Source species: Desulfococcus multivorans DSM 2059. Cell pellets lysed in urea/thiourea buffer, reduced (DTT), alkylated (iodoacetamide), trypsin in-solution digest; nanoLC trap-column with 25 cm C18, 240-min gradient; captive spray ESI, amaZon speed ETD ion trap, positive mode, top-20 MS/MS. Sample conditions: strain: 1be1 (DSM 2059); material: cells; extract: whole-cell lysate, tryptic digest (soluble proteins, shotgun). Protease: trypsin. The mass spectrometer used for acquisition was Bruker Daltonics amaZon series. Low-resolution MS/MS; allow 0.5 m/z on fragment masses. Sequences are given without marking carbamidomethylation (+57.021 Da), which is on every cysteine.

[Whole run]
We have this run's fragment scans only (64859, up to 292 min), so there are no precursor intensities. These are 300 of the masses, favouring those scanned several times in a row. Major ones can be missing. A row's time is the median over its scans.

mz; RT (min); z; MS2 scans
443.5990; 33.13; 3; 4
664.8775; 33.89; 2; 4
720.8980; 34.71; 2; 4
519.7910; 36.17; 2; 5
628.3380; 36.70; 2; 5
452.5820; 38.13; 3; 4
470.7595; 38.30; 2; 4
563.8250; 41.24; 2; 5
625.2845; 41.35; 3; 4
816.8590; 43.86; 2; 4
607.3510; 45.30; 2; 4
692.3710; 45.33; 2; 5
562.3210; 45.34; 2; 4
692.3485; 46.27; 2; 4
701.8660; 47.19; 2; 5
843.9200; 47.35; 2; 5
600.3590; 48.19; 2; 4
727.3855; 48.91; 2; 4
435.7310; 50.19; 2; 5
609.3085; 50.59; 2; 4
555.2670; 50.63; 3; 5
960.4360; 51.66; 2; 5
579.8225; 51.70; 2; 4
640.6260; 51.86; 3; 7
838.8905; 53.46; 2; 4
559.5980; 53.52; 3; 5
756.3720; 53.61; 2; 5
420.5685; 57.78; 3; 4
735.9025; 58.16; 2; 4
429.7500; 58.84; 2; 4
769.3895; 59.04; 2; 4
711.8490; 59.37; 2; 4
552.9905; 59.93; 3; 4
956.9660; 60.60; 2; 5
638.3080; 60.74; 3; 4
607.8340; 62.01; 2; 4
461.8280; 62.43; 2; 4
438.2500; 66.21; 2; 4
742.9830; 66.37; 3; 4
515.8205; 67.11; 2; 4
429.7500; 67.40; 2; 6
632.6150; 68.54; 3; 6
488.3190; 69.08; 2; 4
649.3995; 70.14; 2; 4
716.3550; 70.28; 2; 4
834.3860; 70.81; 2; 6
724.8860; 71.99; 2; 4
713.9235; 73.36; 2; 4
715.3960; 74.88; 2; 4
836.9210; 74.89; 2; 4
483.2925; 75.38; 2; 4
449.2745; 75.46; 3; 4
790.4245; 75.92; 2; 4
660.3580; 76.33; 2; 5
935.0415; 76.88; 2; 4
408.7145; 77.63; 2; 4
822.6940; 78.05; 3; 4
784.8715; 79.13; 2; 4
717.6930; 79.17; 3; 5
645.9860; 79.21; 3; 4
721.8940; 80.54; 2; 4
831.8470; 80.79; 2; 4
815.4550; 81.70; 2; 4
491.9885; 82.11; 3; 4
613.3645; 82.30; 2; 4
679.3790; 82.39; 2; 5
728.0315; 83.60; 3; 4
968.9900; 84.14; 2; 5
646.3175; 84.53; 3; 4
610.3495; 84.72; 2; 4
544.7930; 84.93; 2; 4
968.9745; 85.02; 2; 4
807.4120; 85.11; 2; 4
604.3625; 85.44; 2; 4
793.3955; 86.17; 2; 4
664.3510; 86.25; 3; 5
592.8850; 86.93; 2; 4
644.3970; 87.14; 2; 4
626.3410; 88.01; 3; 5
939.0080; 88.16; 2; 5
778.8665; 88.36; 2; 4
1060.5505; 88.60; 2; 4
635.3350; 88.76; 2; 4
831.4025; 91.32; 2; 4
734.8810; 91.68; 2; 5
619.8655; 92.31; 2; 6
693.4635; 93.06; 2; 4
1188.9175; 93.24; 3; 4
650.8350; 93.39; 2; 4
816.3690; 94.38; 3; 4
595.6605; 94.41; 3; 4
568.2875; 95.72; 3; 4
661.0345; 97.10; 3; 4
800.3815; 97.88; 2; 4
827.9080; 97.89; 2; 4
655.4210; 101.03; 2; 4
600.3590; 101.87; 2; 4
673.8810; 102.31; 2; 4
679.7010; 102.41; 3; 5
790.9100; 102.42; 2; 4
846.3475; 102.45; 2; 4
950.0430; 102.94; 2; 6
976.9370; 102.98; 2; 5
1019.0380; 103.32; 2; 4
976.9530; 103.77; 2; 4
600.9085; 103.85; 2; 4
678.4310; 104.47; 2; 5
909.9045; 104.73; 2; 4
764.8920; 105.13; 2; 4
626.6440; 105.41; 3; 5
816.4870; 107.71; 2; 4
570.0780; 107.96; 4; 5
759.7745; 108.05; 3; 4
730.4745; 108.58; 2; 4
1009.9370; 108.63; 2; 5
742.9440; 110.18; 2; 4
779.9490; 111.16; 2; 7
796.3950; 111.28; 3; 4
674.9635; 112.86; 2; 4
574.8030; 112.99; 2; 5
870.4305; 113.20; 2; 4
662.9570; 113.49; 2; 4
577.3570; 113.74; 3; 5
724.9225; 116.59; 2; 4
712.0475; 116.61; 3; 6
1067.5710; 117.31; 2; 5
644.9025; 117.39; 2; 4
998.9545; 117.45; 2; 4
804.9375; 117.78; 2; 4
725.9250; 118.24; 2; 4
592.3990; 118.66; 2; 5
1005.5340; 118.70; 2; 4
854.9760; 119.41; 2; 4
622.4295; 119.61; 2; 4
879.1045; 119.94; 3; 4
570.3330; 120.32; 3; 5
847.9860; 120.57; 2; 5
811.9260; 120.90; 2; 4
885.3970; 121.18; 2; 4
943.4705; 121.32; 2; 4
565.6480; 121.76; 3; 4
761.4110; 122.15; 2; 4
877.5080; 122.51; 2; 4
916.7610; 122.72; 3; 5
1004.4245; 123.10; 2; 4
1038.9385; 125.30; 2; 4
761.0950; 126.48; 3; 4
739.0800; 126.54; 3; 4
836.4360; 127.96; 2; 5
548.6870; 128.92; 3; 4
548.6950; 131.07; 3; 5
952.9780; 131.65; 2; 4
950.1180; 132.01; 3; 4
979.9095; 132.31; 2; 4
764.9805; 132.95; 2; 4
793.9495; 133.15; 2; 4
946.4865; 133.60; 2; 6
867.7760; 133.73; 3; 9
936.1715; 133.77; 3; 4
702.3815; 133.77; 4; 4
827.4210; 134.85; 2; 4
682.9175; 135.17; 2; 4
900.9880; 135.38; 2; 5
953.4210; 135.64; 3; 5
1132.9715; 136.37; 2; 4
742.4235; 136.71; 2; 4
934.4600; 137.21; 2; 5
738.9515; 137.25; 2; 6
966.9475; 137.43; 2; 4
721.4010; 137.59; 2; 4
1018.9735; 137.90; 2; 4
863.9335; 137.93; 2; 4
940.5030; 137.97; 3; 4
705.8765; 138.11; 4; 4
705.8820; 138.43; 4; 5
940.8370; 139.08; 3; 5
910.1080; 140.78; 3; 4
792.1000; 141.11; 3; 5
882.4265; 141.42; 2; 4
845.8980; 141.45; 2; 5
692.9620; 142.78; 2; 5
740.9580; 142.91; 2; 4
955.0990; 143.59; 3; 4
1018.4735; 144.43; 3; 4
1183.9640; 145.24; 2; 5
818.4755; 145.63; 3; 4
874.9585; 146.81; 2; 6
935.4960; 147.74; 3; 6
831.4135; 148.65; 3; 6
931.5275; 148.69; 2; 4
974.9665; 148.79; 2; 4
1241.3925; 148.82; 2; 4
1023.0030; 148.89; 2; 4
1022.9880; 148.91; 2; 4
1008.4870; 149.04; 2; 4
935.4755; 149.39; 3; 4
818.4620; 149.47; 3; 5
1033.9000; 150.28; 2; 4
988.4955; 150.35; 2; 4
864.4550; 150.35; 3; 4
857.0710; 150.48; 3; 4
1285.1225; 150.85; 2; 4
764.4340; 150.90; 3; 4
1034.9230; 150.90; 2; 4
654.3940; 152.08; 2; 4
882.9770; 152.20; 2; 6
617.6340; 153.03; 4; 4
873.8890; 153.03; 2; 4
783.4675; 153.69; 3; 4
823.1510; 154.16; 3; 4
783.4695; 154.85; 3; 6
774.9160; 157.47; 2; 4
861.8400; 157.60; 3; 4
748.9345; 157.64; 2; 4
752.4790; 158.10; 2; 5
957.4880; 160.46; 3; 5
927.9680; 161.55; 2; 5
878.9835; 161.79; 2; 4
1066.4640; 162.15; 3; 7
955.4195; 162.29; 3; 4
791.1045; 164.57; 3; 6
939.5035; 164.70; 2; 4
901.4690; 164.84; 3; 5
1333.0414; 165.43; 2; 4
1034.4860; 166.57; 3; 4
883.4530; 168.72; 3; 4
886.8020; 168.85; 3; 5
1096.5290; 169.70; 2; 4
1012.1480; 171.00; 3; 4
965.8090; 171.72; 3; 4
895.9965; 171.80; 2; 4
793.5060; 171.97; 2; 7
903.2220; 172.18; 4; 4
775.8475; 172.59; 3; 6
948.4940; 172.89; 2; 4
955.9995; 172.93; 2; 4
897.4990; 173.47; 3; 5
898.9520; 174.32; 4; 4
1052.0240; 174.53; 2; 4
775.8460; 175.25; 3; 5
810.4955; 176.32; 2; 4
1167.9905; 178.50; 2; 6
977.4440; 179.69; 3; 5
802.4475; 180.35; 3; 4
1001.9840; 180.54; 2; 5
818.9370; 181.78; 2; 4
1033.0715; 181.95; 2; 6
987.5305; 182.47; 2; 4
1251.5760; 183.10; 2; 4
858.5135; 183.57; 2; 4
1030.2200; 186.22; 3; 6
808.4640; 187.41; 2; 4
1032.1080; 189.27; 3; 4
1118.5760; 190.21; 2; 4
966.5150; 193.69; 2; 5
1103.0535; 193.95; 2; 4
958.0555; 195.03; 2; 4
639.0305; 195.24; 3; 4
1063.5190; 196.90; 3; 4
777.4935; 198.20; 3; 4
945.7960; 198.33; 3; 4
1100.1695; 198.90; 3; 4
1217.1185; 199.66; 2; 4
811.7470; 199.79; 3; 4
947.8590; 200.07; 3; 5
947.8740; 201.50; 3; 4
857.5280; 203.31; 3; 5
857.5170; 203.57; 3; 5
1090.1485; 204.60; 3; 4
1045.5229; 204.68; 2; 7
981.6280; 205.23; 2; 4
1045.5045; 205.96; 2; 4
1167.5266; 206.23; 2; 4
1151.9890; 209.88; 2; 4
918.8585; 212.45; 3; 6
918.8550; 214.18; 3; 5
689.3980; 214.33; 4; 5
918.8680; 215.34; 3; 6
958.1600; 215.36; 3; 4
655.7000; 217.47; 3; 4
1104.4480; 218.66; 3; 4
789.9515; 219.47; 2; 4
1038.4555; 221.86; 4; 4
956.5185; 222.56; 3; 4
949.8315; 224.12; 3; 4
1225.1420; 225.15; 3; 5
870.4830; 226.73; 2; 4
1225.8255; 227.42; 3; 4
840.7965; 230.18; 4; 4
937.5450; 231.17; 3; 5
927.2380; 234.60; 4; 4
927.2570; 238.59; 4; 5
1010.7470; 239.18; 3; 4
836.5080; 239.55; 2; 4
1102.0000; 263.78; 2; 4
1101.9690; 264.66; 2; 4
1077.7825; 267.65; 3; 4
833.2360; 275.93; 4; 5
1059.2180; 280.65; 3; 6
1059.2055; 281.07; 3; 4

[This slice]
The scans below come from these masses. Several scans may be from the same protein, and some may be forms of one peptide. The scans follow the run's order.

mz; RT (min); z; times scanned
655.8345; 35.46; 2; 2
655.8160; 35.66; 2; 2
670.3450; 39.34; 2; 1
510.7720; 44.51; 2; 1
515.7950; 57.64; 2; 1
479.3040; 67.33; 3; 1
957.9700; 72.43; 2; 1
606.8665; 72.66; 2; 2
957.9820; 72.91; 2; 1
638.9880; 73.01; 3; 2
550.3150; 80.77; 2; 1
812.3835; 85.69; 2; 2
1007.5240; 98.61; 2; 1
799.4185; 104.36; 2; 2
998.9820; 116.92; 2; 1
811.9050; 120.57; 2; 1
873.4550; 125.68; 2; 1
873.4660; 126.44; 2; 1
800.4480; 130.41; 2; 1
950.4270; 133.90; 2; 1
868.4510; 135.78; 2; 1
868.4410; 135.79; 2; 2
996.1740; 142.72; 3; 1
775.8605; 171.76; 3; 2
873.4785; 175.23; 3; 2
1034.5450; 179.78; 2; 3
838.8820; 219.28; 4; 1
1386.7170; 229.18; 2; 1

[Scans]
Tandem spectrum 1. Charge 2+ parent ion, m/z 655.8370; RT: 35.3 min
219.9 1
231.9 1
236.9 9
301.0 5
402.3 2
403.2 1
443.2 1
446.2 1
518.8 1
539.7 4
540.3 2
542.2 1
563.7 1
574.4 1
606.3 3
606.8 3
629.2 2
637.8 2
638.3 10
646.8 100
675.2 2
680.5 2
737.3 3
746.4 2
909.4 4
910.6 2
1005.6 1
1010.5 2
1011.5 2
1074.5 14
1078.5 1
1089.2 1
Fragment ions: 236.9 b2, 301.0 y3, 402.3 y4, 606.3 y11++, 646.8 parent-H2O++, 737.3 y7, 746.4 b7, 909.4 b8, 910.6 b8 iso1, 1010.5 b9, 1074.5 y10
Sequence: VHSSYATYTPGK (confidence 99%)

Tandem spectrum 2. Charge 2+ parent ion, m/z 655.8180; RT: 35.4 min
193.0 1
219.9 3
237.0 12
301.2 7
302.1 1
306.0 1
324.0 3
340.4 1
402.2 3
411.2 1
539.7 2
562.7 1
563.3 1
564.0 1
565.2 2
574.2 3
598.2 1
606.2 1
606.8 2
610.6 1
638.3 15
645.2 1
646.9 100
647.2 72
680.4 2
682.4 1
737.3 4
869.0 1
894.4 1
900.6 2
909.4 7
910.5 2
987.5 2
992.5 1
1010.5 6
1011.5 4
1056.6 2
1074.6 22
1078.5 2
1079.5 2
Same precursor as scan 1 and at about the same time. Shared peaks include scan 1's b2, b8, b9, y3, y4, y7 and y10.
Fragment ions: 237.0 b2, 301.2 y3, 324.0 b3, 402.2 y4, 574.2 b5, 646.9 parent-H2O++, 737.3 y7, 900.6 y8, 909.4 b8, 910.5 b8 iso1, 987.5 y9, 1010.5 b9, 1011.5 b9 iso1, 1074.6 y10
Sequence: VHSSYATYTPGK (confidence 99%)

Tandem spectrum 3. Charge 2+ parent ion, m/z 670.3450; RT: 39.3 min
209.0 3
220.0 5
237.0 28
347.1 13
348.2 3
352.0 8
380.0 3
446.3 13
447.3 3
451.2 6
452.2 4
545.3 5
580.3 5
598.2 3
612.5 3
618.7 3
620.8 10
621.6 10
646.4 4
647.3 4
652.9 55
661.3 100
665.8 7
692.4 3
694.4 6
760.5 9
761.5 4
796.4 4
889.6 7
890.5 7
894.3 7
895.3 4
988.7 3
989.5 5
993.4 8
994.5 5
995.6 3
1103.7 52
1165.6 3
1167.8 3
Fragment ions: 237.0 b2, 347.1 y3, 446.3 y4, 447.3 y4 iso1, 451.2 b4, 545.3 y5, 580.3 b5, 620.8 y11++, 646.4 y6, 661.3 parent-H2O++, 694.4 b6, 760.5 y7, 761.5 y7 iso1, 889.6 y8, 894.3 b8, 895.3 b8 iso1, 988.7 y9, 993.4 b9, 994.5 b9 iso1, 1103.7 y10, 1165.6 b11
Sequence: VHDVENTVVTAR (confidence 99%)

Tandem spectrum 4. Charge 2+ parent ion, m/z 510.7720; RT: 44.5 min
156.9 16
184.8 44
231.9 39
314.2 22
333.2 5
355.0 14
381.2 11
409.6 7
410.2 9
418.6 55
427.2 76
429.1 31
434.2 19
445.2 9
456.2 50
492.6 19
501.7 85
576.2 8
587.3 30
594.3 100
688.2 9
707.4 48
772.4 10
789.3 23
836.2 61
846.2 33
Fragment ions: 156.9 a2 or y1-H2O, 184.8 b2, 231.9 y2, 314.2 b3, 333.2 y3, 409.6 y7-H2O++, 418.6 y7++, 427.2 b4, 434.2 y4, 501.7 parent-H2O++, 576.2 y5-H2O, 587.3 b5, 594.3 y5, 688.2 b6, 707.4 y6, 789.3 b7, 836.2 y7, 846.2 b8
Sequence: AIEICTTGR (confidence 99%)

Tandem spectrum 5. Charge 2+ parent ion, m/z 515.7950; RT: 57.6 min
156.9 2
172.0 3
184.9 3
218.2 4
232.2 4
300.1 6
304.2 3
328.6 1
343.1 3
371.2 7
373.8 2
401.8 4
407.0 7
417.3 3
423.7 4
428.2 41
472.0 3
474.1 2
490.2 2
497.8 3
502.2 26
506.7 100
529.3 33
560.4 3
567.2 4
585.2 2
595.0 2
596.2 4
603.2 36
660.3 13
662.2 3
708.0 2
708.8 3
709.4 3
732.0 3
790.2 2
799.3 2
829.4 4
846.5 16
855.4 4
Fragment ions: no ion series assigned
Sequence: none found

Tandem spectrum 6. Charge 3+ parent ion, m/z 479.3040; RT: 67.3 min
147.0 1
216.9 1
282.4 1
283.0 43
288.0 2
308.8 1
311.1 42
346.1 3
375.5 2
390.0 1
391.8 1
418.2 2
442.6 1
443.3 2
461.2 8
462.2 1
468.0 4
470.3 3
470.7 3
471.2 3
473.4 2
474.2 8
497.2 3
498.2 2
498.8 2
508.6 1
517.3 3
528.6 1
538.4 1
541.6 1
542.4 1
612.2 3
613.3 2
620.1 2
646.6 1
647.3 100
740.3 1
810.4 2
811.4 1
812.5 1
Fragment ions: no ion series assigned
Sequence: not identified

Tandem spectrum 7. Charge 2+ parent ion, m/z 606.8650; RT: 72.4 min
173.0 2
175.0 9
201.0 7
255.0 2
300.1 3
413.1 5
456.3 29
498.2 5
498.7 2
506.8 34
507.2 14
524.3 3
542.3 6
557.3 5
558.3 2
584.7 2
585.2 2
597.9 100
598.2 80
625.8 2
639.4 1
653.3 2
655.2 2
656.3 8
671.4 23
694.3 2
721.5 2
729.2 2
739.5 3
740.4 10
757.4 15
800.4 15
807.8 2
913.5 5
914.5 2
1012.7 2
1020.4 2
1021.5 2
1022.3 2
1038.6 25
Fragment ions: 173.0 a2, 175.0 y1, 201.0 b2, 300.1 b3, 413.1 b4, 456.3 y4, 506.8 y9++, 524.3 b5-H2O, 542.3 b5, 557.3 y5, 597.9 parent-H2O++, 653.3 y6-H2O, 656.3 b6, 671.4 y6, 739.5 b7-H2O, 740.4 b7-NH3, 757.4 b7, 800.4 y7, 913.5 y8, 914.5 y8 iso1, 1012.7 y9, 1038.6 b10
Sequence: TVVLENTPAIR (confidence 99%)

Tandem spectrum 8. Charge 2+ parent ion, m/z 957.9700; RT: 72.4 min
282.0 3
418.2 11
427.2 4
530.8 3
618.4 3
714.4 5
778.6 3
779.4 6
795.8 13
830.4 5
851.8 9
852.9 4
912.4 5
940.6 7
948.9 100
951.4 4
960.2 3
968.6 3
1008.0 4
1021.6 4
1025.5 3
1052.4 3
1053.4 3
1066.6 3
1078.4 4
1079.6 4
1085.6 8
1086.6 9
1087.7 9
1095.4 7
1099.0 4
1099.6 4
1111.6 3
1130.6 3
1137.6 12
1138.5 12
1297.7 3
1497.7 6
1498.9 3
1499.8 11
Fragment ions: 418.2 y4, 427.2 b4, 618.4 y6, 795.8 y15++, 830.4 b8, 851.8 y16++, 948.9 parent-H2O++, 1085.6 y10, 1137.6 b11, 1297.7 b12, 1497.7 b14, 1498.9 b14 iso1
Sequence: IVITCAGDHGICAEGVSR (confidence 90%)

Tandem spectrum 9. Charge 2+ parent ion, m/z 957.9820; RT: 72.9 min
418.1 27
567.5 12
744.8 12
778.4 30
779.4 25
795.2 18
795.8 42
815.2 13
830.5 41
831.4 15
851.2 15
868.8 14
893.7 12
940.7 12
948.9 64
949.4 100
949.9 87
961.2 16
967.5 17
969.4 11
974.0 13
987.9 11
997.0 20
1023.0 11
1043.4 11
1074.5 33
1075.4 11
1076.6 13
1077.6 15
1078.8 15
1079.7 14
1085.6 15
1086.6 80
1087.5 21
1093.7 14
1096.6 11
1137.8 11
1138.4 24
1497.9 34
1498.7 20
The same precursor as scan 8 and at about the same time. The peaks in common include that scan's b8, b14, y4, y10 and y15++.
Fragment ions: 418.1 y4, 744.8 y14++, 778.4 y7, 795.8 y15++, 830.5 b8, 831.4 b8 iso1, 949.4 parent-H2O++, 949.9 parent-NH3++, 967.5 b9, 1085.6 y10, 1497.9 b14, 1498.7 b14 iso1
Sequence: IVITCAGDHGICAEGVSR (confidence 90%)

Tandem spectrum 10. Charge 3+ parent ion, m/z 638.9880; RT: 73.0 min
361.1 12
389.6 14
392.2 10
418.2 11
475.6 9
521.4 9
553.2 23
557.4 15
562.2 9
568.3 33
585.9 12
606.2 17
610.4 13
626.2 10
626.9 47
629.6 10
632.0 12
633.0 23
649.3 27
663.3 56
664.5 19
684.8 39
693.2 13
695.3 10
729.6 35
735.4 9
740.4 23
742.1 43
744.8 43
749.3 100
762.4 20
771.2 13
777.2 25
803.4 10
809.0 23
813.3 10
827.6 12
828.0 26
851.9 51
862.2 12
Fragment ions: 361.1 y3, 418.2 y4, 568.3 y16+++, 629.6 y12++, 649.3 b12++, 684.8 b13++, 744.8 y14++, 749.3 b14++, 827.6 b16++, 851.9 y16++
Sequence: IVITCAGDHGICAEGVSR (confidence 99%)

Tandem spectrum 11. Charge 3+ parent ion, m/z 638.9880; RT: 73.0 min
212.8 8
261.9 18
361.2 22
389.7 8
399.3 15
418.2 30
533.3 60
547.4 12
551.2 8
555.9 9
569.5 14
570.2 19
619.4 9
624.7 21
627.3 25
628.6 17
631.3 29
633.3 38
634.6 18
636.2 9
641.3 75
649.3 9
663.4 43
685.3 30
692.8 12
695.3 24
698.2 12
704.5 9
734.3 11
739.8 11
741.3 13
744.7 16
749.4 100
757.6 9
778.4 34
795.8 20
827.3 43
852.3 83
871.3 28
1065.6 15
The same precursor as scan 10 and at about the same time. The peaks in common include that scan's b12++, b13++, b14++, b16++, y3, y4, y14++ and y16++.
Fragment ions: 212.8 b2, 361.2 y3, 389.7 y7++, 399.3 a4, 418.2 y4, 547.4 y5, 569.5 b11++, 633.3 parent-H2O+++, 649.3 b12++, 685.3 b13++, 744.7 y14++, 749.4 b14++, 778.4 y7, 795.8 y15++, 827.3 b16++, 852.3 y16++, 871.3 b17++
Sequence: IVITCAGDHGICAEGVSR (confidence 99%)

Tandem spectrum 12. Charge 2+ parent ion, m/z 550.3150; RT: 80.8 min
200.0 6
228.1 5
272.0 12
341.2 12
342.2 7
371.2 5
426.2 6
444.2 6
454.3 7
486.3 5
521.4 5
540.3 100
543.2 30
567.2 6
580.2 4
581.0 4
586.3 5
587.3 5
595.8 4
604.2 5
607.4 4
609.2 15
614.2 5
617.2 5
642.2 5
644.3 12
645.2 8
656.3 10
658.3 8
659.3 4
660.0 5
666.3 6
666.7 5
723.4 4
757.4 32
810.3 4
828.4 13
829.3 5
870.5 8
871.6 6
Fragment ions: 272.0 y2 or y5++, 371.2 y3, 426.2 b5-H2O, 444.2 b5, 486.3 y4, 540.3 b6-NH3, 543.2 y5, 586.3 a7, 614.2 b7, 656.3 y6, 828.4 b9, 829.3 b9 iso1
Sequence: ATASLLGDVPR (confidence 90%)

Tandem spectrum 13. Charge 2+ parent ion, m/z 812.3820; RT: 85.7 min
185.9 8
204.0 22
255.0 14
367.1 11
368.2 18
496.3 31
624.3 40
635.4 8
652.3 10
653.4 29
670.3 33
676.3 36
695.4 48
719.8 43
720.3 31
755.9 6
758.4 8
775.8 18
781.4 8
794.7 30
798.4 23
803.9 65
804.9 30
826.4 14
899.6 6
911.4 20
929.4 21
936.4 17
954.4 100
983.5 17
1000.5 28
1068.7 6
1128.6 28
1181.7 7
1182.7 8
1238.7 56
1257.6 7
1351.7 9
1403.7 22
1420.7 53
Fragment ions: 204.0 y2, 367.1 y3, 368.2 b4-H2O, 496.3 y4, 624.3 y5, 652.3 b8-H2O, 653.4 b8-NH3, 670.3 b8, 676.3 y13++, 695.4 y6, 719.8 y14++, 781.4 b9-NH3, 798.4 b9, 826.4 y7, 911.4 b10-H2O, 929.4 b10, 936.4 y8-H2O, 954.4 y8, 983.5 b11-NH3, 1000.5 b11, 1128.6 b12, 1181.7 y11, 1238.7 y12, 1257.6 b13, 1351.7 y13, 1403.7 b14-NH3, 1420.7 b14
Sequence: NASLGGGIQMAQEYGK (confidence 99%)

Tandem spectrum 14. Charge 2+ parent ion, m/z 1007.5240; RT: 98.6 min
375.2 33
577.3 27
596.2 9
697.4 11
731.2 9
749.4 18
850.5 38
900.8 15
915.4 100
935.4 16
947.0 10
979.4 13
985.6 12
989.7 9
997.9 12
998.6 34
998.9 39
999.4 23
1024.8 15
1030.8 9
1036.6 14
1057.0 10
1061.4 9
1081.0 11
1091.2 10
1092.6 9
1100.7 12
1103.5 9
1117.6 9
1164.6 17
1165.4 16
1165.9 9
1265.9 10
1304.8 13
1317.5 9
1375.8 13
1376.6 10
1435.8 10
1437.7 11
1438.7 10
Fragment ions: 375.2 y3, 577.3 y5, 749.4 y7, 850.5 y8, 915.4 y17++, 979.4 y9, 998.9 parent-H2O++, 1092.6 y10, 1164.6 b11, 1165.4 b11 iso1, 1265.9 b12, 1304.8 b13-H2O, 1375.8 y13, 1437.7 b14, 1438.7 b14 iso1
Sequence: IAPNKDLVALETGDSDSLR (confidence 90%)

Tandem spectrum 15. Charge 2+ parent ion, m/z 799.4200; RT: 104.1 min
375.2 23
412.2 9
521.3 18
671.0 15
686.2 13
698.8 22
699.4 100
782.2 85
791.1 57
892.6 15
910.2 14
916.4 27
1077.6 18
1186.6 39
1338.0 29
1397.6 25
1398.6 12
Fragment ions: 412.2 b4, 521.3 y4, 698.8 y11++, 782.2 y6, 910.2 y7, 1077.6 b9, 1186.6 y9
Sequence: NSPIYIQNFPYNK (confidence 99%)

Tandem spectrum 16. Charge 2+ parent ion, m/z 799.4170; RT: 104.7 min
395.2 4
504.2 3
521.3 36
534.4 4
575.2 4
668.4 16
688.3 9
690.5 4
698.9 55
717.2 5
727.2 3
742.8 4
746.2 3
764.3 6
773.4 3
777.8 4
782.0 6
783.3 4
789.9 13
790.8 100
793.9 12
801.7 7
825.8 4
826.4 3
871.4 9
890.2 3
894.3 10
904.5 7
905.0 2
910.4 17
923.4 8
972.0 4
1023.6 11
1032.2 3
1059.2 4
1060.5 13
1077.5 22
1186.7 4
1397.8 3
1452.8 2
The same precursor as scan 15. Recurring here: scan 15's b9, y4, y7, y9 and y11++.
Fragment ions: 395.2 b4-NH3, 504.2 y4-NH3, 521.3 y4, 575.2 b5, 668.4 y5, 688.3 b6, 698.9 y11++, 790.8 parent-H2O++, 910.4 y7, 1023.6 y8, 1060.5 b9-NH3, 1077.5 b9, 1186.7 y9
Sequence: NSPIYIQNFPYNK (confidence 99%)

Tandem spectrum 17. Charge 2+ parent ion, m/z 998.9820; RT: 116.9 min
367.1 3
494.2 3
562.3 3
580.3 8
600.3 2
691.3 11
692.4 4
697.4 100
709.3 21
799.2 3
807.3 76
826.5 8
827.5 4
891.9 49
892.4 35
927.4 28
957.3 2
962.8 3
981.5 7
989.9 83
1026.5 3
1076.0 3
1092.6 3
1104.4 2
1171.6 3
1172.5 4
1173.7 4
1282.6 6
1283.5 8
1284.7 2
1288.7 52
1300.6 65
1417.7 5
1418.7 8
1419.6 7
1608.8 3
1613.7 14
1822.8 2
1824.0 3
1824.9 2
Fragment ions: 562.3 b7-H2O, 580.3 b7, 600.3 y5, 691.3 b8-H2O, 697.4 y6, 709.3 b8 or y12++, 807.3 y14++, 826.5 y7, 827.5 y7 iso1, 891.9 y16++, 927.4 y17++, 989.9 parent-H2O++, 1171.6 b12, 1282.6 b13-H2O, 1283.5 b13-NH3, 1284.7 b13-NH3 iso1, 1288.7 y11, 1300.6 b13, 1417.7 y12, 1608.8 b16, 1613.7 y14, 1822.8 b18
Sequence: GSAPAPVEPSFMEPPNTLR (confidence 99%)

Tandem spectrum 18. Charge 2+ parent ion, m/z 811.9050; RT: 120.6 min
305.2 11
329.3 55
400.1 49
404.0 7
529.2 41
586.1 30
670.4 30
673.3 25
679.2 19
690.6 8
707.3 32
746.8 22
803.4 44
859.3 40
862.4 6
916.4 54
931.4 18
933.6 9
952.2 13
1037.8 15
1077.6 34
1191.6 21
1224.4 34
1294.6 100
Fragment ions: 329.3 y3, 400.1 y4, 404.0 a5, 529.2 y5, 586.1 y6, 673.3 y7, 679.2 a8, 707.3 b8, 859.3 y8, 916.4 y9, 1191.6 y12, 1294.6 b14
Sequence: VGGAFGAFGWSGEAPGR (confidence 99%)

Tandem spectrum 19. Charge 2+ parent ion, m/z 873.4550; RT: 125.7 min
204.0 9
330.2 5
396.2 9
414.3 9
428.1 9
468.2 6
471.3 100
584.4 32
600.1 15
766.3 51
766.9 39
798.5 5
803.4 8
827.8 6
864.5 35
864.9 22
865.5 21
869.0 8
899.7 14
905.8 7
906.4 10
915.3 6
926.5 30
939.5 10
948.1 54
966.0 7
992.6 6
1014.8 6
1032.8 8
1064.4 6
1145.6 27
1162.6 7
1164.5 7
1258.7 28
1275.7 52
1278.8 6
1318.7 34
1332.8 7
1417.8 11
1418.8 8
Fragment ions: 204.0 y2, 396.2 y4-H2O, 414.3 y4, 428.1 b4, 468.2 b5-NH3, 471.3 y5, 584.4 y6, 600.1 b6, 766.3 y15++, 798.5 y8, 803.4 b8-NH3, 864.5 parent-H2O++, 926.5 y9, 1145.6 b11-NH3, 1162.6 b11, 1258.7 b12-NH3, 1275.7 b12, 1318.7 y13, 1332.8 b13, 1417.8 y14, 1418.8 y14 iso1
Sequence: TLNVGDGYQDVIGPLGK (confidence 99%)

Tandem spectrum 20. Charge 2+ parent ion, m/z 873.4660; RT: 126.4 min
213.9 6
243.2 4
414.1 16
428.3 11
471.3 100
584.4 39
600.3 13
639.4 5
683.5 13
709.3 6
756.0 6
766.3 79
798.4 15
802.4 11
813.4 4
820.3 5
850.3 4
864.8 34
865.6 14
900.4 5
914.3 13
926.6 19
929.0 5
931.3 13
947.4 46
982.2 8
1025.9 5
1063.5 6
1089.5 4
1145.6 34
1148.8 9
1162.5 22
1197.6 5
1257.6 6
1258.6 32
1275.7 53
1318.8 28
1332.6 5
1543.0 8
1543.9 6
The same precursor as scan 19. The peaks in common include that scan's b13, y4, y5, y6, y8, y9, y13 and y15++.
Fragment ions: 414.1 y4, 428.3 b4, 471.3 y5, 584.4 y6, 600.3 b6, 639.4 b7-H2O, 683.5 y7, 709.3 y14++, 766.3 y15++, 798.4 y8, 802.4 b8-H2O, 820.3 b8, 864.8 parent-H2O++, 926.6 y9, 931.3 b9-NH3, 1063.5 b10, 1089.5 y10, 1145.6 b11-NH3, 1162.5 b11, 1257.6 b12-H2O, 1258.6 b12-NH3, 1275.7 b12, 1318.8 y13, 1332.6 b13
Sequence: TLNVGDGYQDVIGPLGK (confidence 99%)

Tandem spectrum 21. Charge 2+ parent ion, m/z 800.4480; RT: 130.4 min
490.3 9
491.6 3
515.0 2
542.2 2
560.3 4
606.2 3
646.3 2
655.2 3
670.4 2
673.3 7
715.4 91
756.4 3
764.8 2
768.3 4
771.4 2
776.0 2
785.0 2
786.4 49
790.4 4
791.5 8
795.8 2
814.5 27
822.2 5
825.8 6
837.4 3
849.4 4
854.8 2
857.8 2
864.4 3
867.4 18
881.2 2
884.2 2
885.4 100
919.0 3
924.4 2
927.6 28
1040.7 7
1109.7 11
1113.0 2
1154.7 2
Fragment ions: 542.2 b5-H2O, 560.3 b5, 673.3 b6, 715.4 y7, 768.3 b7-H2O, 786.4 b7, 791.5 parent-H2O++, 814.5 y8, 867.4 b8-H2O, 885.4 b8, 927.6 y9, 1040.7 y10
Sequence: TDVDELIVPATDIAK (confidence 90%)

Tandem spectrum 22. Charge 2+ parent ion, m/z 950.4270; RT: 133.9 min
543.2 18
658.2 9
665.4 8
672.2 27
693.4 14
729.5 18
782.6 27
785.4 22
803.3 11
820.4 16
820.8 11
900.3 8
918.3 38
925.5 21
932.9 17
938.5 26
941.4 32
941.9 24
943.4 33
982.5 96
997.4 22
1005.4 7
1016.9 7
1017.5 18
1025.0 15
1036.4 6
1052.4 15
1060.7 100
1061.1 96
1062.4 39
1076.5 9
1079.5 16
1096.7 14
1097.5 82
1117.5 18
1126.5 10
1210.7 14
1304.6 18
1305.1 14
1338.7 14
Fragment ions: 543.2 b5-H2O, 665.4 y5, 672.2 b6-H2O, 785.4 b7-H2O, 803.3 b7, 820.4 y14++, 900.3 b8-H2O, 918.3 b8, 925.5 y7, 941.4 parent-H2O++, 982.5 y8, 1079.5 y9-H2O, 1097.5 y9, 1210.7 y10
Sequence: EMGGWEIDGPYNQLYK (confidence 90%)

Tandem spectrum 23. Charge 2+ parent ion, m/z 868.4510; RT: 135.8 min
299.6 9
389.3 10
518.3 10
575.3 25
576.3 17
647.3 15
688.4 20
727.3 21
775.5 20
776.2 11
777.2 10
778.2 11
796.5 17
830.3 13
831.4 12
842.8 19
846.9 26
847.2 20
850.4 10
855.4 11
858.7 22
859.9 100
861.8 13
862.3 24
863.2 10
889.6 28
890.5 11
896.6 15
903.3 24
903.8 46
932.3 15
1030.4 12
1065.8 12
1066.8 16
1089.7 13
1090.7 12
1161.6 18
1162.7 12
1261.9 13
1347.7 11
Fragment ions: 389.3 y3, 518.3 y4, 575.3 y5, 647.3 b6, 688.4 y6, 775.5 y7, 859.9 parent-H2O++, 889.6 y8, 890.5 y8 iso1, 1030.4 b10-H2O, 1089.7 y10, 1161.6 b11, 1162.7 b11 iso1, 1261.9 y12, 1347.7 b13
Sequence: YPDVTASLNSLGETIR (confidence 99%)

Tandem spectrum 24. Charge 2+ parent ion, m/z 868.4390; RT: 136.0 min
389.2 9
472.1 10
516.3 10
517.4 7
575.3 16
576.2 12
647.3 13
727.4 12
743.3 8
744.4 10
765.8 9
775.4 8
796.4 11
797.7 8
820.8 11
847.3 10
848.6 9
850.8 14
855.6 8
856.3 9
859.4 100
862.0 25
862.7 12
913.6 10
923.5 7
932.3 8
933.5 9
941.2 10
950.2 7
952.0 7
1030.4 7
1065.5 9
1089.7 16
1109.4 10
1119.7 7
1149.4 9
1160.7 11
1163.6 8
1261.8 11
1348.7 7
Same precursor as scan 23 and at about the same time. The peaks in common include scan 23's b6, y3, y5, y7, y10 and y12.
Fragment ions: 389.2 y3, 575.3 y5, 647.3 b6, 775.4 y7, 847.3 b8, 859.4 parent-H2O++, 1030.4 b10-H2O, 1089.7 y10, 1160.7 y11, 1261.8 y12
Sequence: YPDVTASLNSLGETIR (confidence 90%)

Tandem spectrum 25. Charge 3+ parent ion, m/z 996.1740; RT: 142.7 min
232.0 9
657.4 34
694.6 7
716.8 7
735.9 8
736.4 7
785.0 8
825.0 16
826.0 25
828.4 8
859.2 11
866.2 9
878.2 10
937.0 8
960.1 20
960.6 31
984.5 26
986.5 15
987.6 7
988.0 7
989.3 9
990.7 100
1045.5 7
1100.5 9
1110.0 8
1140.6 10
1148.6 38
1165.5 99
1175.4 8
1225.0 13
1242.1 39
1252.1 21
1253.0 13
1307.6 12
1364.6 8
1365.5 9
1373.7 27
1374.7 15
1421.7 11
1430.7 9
Fragment ions: 657.4 b6, 735.9 y13++, 828.4 y7, 1148.6 b21++, 1165.5 y21++, 1252.1 y23++
Sequence: IKNEGDLQGYDALVFGSSTYHGEMLNK (confidence 90%)

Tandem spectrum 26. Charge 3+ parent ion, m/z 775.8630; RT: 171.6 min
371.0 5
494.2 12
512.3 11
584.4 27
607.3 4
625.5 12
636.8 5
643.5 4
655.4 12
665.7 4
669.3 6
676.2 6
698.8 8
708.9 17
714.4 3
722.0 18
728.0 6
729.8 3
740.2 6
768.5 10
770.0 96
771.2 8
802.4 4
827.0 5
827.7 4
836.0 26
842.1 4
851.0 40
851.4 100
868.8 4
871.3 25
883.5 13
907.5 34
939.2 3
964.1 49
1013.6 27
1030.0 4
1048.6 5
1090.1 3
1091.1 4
Fragment ions: no ion series assigned
Sequence: not identified

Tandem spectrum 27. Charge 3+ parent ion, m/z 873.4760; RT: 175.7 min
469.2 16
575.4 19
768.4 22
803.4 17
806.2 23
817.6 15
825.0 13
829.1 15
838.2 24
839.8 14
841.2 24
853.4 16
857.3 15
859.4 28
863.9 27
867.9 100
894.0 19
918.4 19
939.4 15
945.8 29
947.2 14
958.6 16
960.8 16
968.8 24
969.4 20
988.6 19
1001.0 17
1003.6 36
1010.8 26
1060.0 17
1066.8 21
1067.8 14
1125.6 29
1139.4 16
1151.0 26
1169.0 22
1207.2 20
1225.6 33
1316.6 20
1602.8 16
Fragment ions: no ion series assigned
Sequence: unassigned

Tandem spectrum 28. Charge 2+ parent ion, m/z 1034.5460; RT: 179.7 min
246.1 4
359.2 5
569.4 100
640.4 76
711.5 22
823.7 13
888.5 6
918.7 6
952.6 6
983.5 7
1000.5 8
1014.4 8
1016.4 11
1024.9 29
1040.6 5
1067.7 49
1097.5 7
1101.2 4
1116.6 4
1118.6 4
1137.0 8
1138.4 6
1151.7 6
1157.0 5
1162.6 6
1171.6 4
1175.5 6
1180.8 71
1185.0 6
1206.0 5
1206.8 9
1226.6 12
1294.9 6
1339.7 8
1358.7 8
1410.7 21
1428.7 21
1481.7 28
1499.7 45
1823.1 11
Fragment ions: 246.1 y2, 359.2 y3, 569.4 y5, 640.4 y6, 711.5 y7, 888.5 b9, 983.5 b10-H2O, 1067.7 y10, 1097.5 b11-H2O, 1162.6 y11-H2O, 1180.8 y11, 1226.6 b12-H2O, 1339.7 b13-H2O, 1410.7 b14-H2O, 1428.7 b14, 1481.7 b15-H2O, 1499.7 b15, 1823.1 b18
Sequence: EEMAGGTVILNEIAAPLIAR (confidence 90%)

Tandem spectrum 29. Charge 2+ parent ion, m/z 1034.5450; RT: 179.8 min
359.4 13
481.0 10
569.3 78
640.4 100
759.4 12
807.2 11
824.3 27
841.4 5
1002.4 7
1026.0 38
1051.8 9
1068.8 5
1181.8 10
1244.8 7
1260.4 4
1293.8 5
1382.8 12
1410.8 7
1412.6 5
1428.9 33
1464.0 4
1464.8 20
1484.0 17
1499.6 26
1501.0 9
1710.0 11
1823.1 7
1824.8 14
Same precursor as scan 28 and at about the same time. Shared peaks include scan 28's b14, b15, b18, y3, y5 and y6.
Fragment ions: 359.4 y3, 569.3 y5, 640.4 y6, 824.3 y8, 1026.0 parent-H2O++, 1244.8 b12, 1293.8 y12, 1410.8 b14-H2O, 1428.9 b14, 1499.6 b15, 1710.0 b17, 1823.1 b18
Sequence: EEMAGGTVILNEIAAPLIAR (confidence 90%)

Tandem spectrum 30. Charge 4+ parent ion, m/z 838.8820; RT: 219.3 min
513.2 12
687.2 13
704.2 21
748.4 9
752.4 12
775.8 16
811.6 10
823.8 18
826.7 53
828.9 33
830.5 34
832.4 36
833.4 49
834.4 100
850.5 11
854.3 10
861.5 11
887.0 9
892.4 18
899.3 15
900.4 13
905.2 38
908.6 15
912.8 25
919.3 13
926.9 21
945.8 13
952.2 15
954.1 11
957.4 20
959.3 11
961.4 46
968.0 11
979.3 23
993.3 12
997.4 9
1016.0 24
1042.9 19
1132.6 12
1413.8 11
Fragment ions: no ion series assigned
Sequence: none found

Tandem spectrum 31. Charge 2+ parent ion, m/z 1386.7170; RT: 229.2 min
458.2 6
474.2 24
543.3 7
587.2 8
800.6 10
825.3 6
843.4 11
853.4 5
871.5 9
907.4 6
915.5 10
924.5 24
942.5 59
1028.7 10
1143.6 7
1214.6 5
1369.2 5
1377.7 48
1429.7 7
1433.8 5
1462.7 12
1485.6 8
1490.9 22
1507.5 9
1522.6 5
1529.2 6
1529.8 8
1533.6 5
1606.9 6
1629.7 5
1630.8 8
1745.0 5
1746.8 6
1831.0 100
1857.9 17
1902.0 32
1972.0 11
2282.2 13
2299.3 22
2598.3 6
Fragment ions: 474.2 y4, 587.2 y5, 800.6 b8, 843.4 a9, 853.4 b9-H2O, 871.5 b9, 915.5 y8, 924.5 b10-H2O, 942.5 b10, 1028.7 y9, 1143.6 y10, 1214.6 y11, 1377.7 parent-H2O++, 1429.7 b14, 1490.9 y13, 1629.7 b16, 1745.0 b17, 1831.0 y16, 1857.9 b18, 1902.0 y17, 1972.0 b19, 2282.2 b22-NH3, 2299.3 b22, 2598.3 b25
Sequence: AMGLVSQLAAPENFEADLNTLIGEIR (confidence 99%)

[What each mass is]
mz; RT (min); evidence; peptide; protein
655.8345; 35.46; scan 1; VHSSYATYTPGK; Polysaccharide lyase (S7UPP7)
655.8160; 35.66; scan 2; VHSSYATYTPGK; Polysaccharide lyase (S7UPP7)
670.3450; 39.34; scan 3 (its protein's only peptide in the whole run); VHDVENTVVTAR; Dihydropteroate synthase (S7TBY9) (rests on one peptide)
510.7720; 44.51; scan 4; AIEICTTGR; Enoyl-CoA hydratase/isomerase (S7U6P3)
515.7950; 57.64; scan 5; no label; -
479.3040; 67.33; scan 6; no label; -
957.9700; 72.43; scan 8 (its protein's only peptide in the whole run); IVITCAGDHGICAEGVSR; cobT (rests on one peptide)
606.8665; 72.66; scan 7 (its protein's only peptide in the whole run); TVVLENTPAIR; 50S ribosomal protein L30 (S7ULK3) (rests on one peptide)
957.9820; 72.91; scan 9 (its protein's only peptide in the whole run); IVITCAGDHGICAEGVSR; cobT (rests on one peptide)
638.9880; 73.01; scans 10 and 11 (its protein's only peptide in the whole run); IVITCAGDHGICAEGVSR; cobT (rests on one peptide)
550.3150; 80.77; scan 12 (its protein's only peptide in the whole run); ATASLLGDVPR; UDP-N-acetylglucosamine pyrophosphorylase (S7TR35) (rests on one peptide)
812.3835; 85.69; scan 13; NASLGGGIQMAQEYGK; Flavodoxin domain containing protein (S7TTM4)
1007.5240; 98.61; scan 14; IAPNKDLVALETGDSDSLR; Probable periplasmic serine endoprotease DegP-like (S7UUR7)
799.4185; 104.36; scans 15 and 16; NSPIYIQNFPYNK; Polysaccharide lyase (S7UPP7)
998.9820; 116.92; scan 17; GSAPAPVEPSFMEPPNTLR; Polysaccharide lyase (S7UPP7)
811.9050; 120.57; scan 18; VGGAFGAFGWSGEAPGR; Flavodoxin domain containing protein (S7TTM4)
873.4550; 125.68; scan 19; TLNVGDGYQDVIGPLGK; Oxidoreductase FAD/NAD(P)-binding domain protein (S7TY79)
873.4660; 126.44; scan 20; TLNVGDGYQDVIGPLGK; Oxidoreductase FAD/NAD(P)-binding domain protein (S7TY79)
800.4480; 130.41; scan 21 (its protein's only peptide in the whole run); TDVDELIVPATDIAK; Pyruvate/ketoisovalerate oxidoreductase, gamma subunit (S7U101) (rests on one peptide)
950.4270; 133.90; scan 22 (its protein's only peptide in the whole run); EMGGWEIDGPYNQLYK; Magnetosome protein MamS/MamX domain-containing protein (S7UU28) (rests on one peptide)
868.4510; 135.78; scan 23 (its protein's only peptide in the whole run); YPDVTASLNSLGETIR; Carboxymuconolactone decarboxylase (S7TKR8) (rests on one peptide)
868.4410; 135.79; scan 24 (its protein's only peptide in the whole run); YPDVTASLNSLGETIR; Carboxymuconolactone decarboxylase (S7TKR8) (rests on one peptide)
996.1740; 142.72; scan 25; IKNEGDLQGYDALVFGSSTYHGEMLNK; Flavodoxin domain containing protein (S7TTM4)
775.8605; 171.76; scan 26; no label; -
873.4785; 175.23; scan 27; no label; -
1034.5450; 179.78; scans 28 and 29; EEMAGGTVILNEIAAPLIAR; Oxidoreductase FAD/NAD(P)-binding domain protein (S7TY79)
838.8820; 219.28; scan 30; no label; -
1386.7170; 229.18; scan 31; AMGLVSQLAAPENFEADLNTLIGEIR; Enoyl-CoA hydratase/isomerase (S7U6P3)

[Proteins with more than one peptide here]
- Scans 1, 2, 15, 16 and 17: 3 peptides of Polysaccharide lyase (dsmv_0714, S7UPP7). These scans cover residues 83-95, 171-182 and 263-281 of its 289 residues.
- Scans 4 and 31: 2 peptides of Enoyl-CoA hydratase/isomerase (dsmv_3738, S7U6P3). These scans cover residues 152-160 and 169-194 of its 255 residues.
- Scans 13, 18 and 25: 3 peptides of Flavodoxin domain containing protein (dsmv_0116, S7TTM4). These scans cover residues 41-67, 84-100 and 122-137 of its 146 residues.
- Scans 19, 20, 28 and 29: 2 peptides of Oxidoreductase FAD/NAD(P)-binding domain protein (dsmv_1759, S7TY79). These scans cover residues 8-27 and 76-92 of its 276 residues.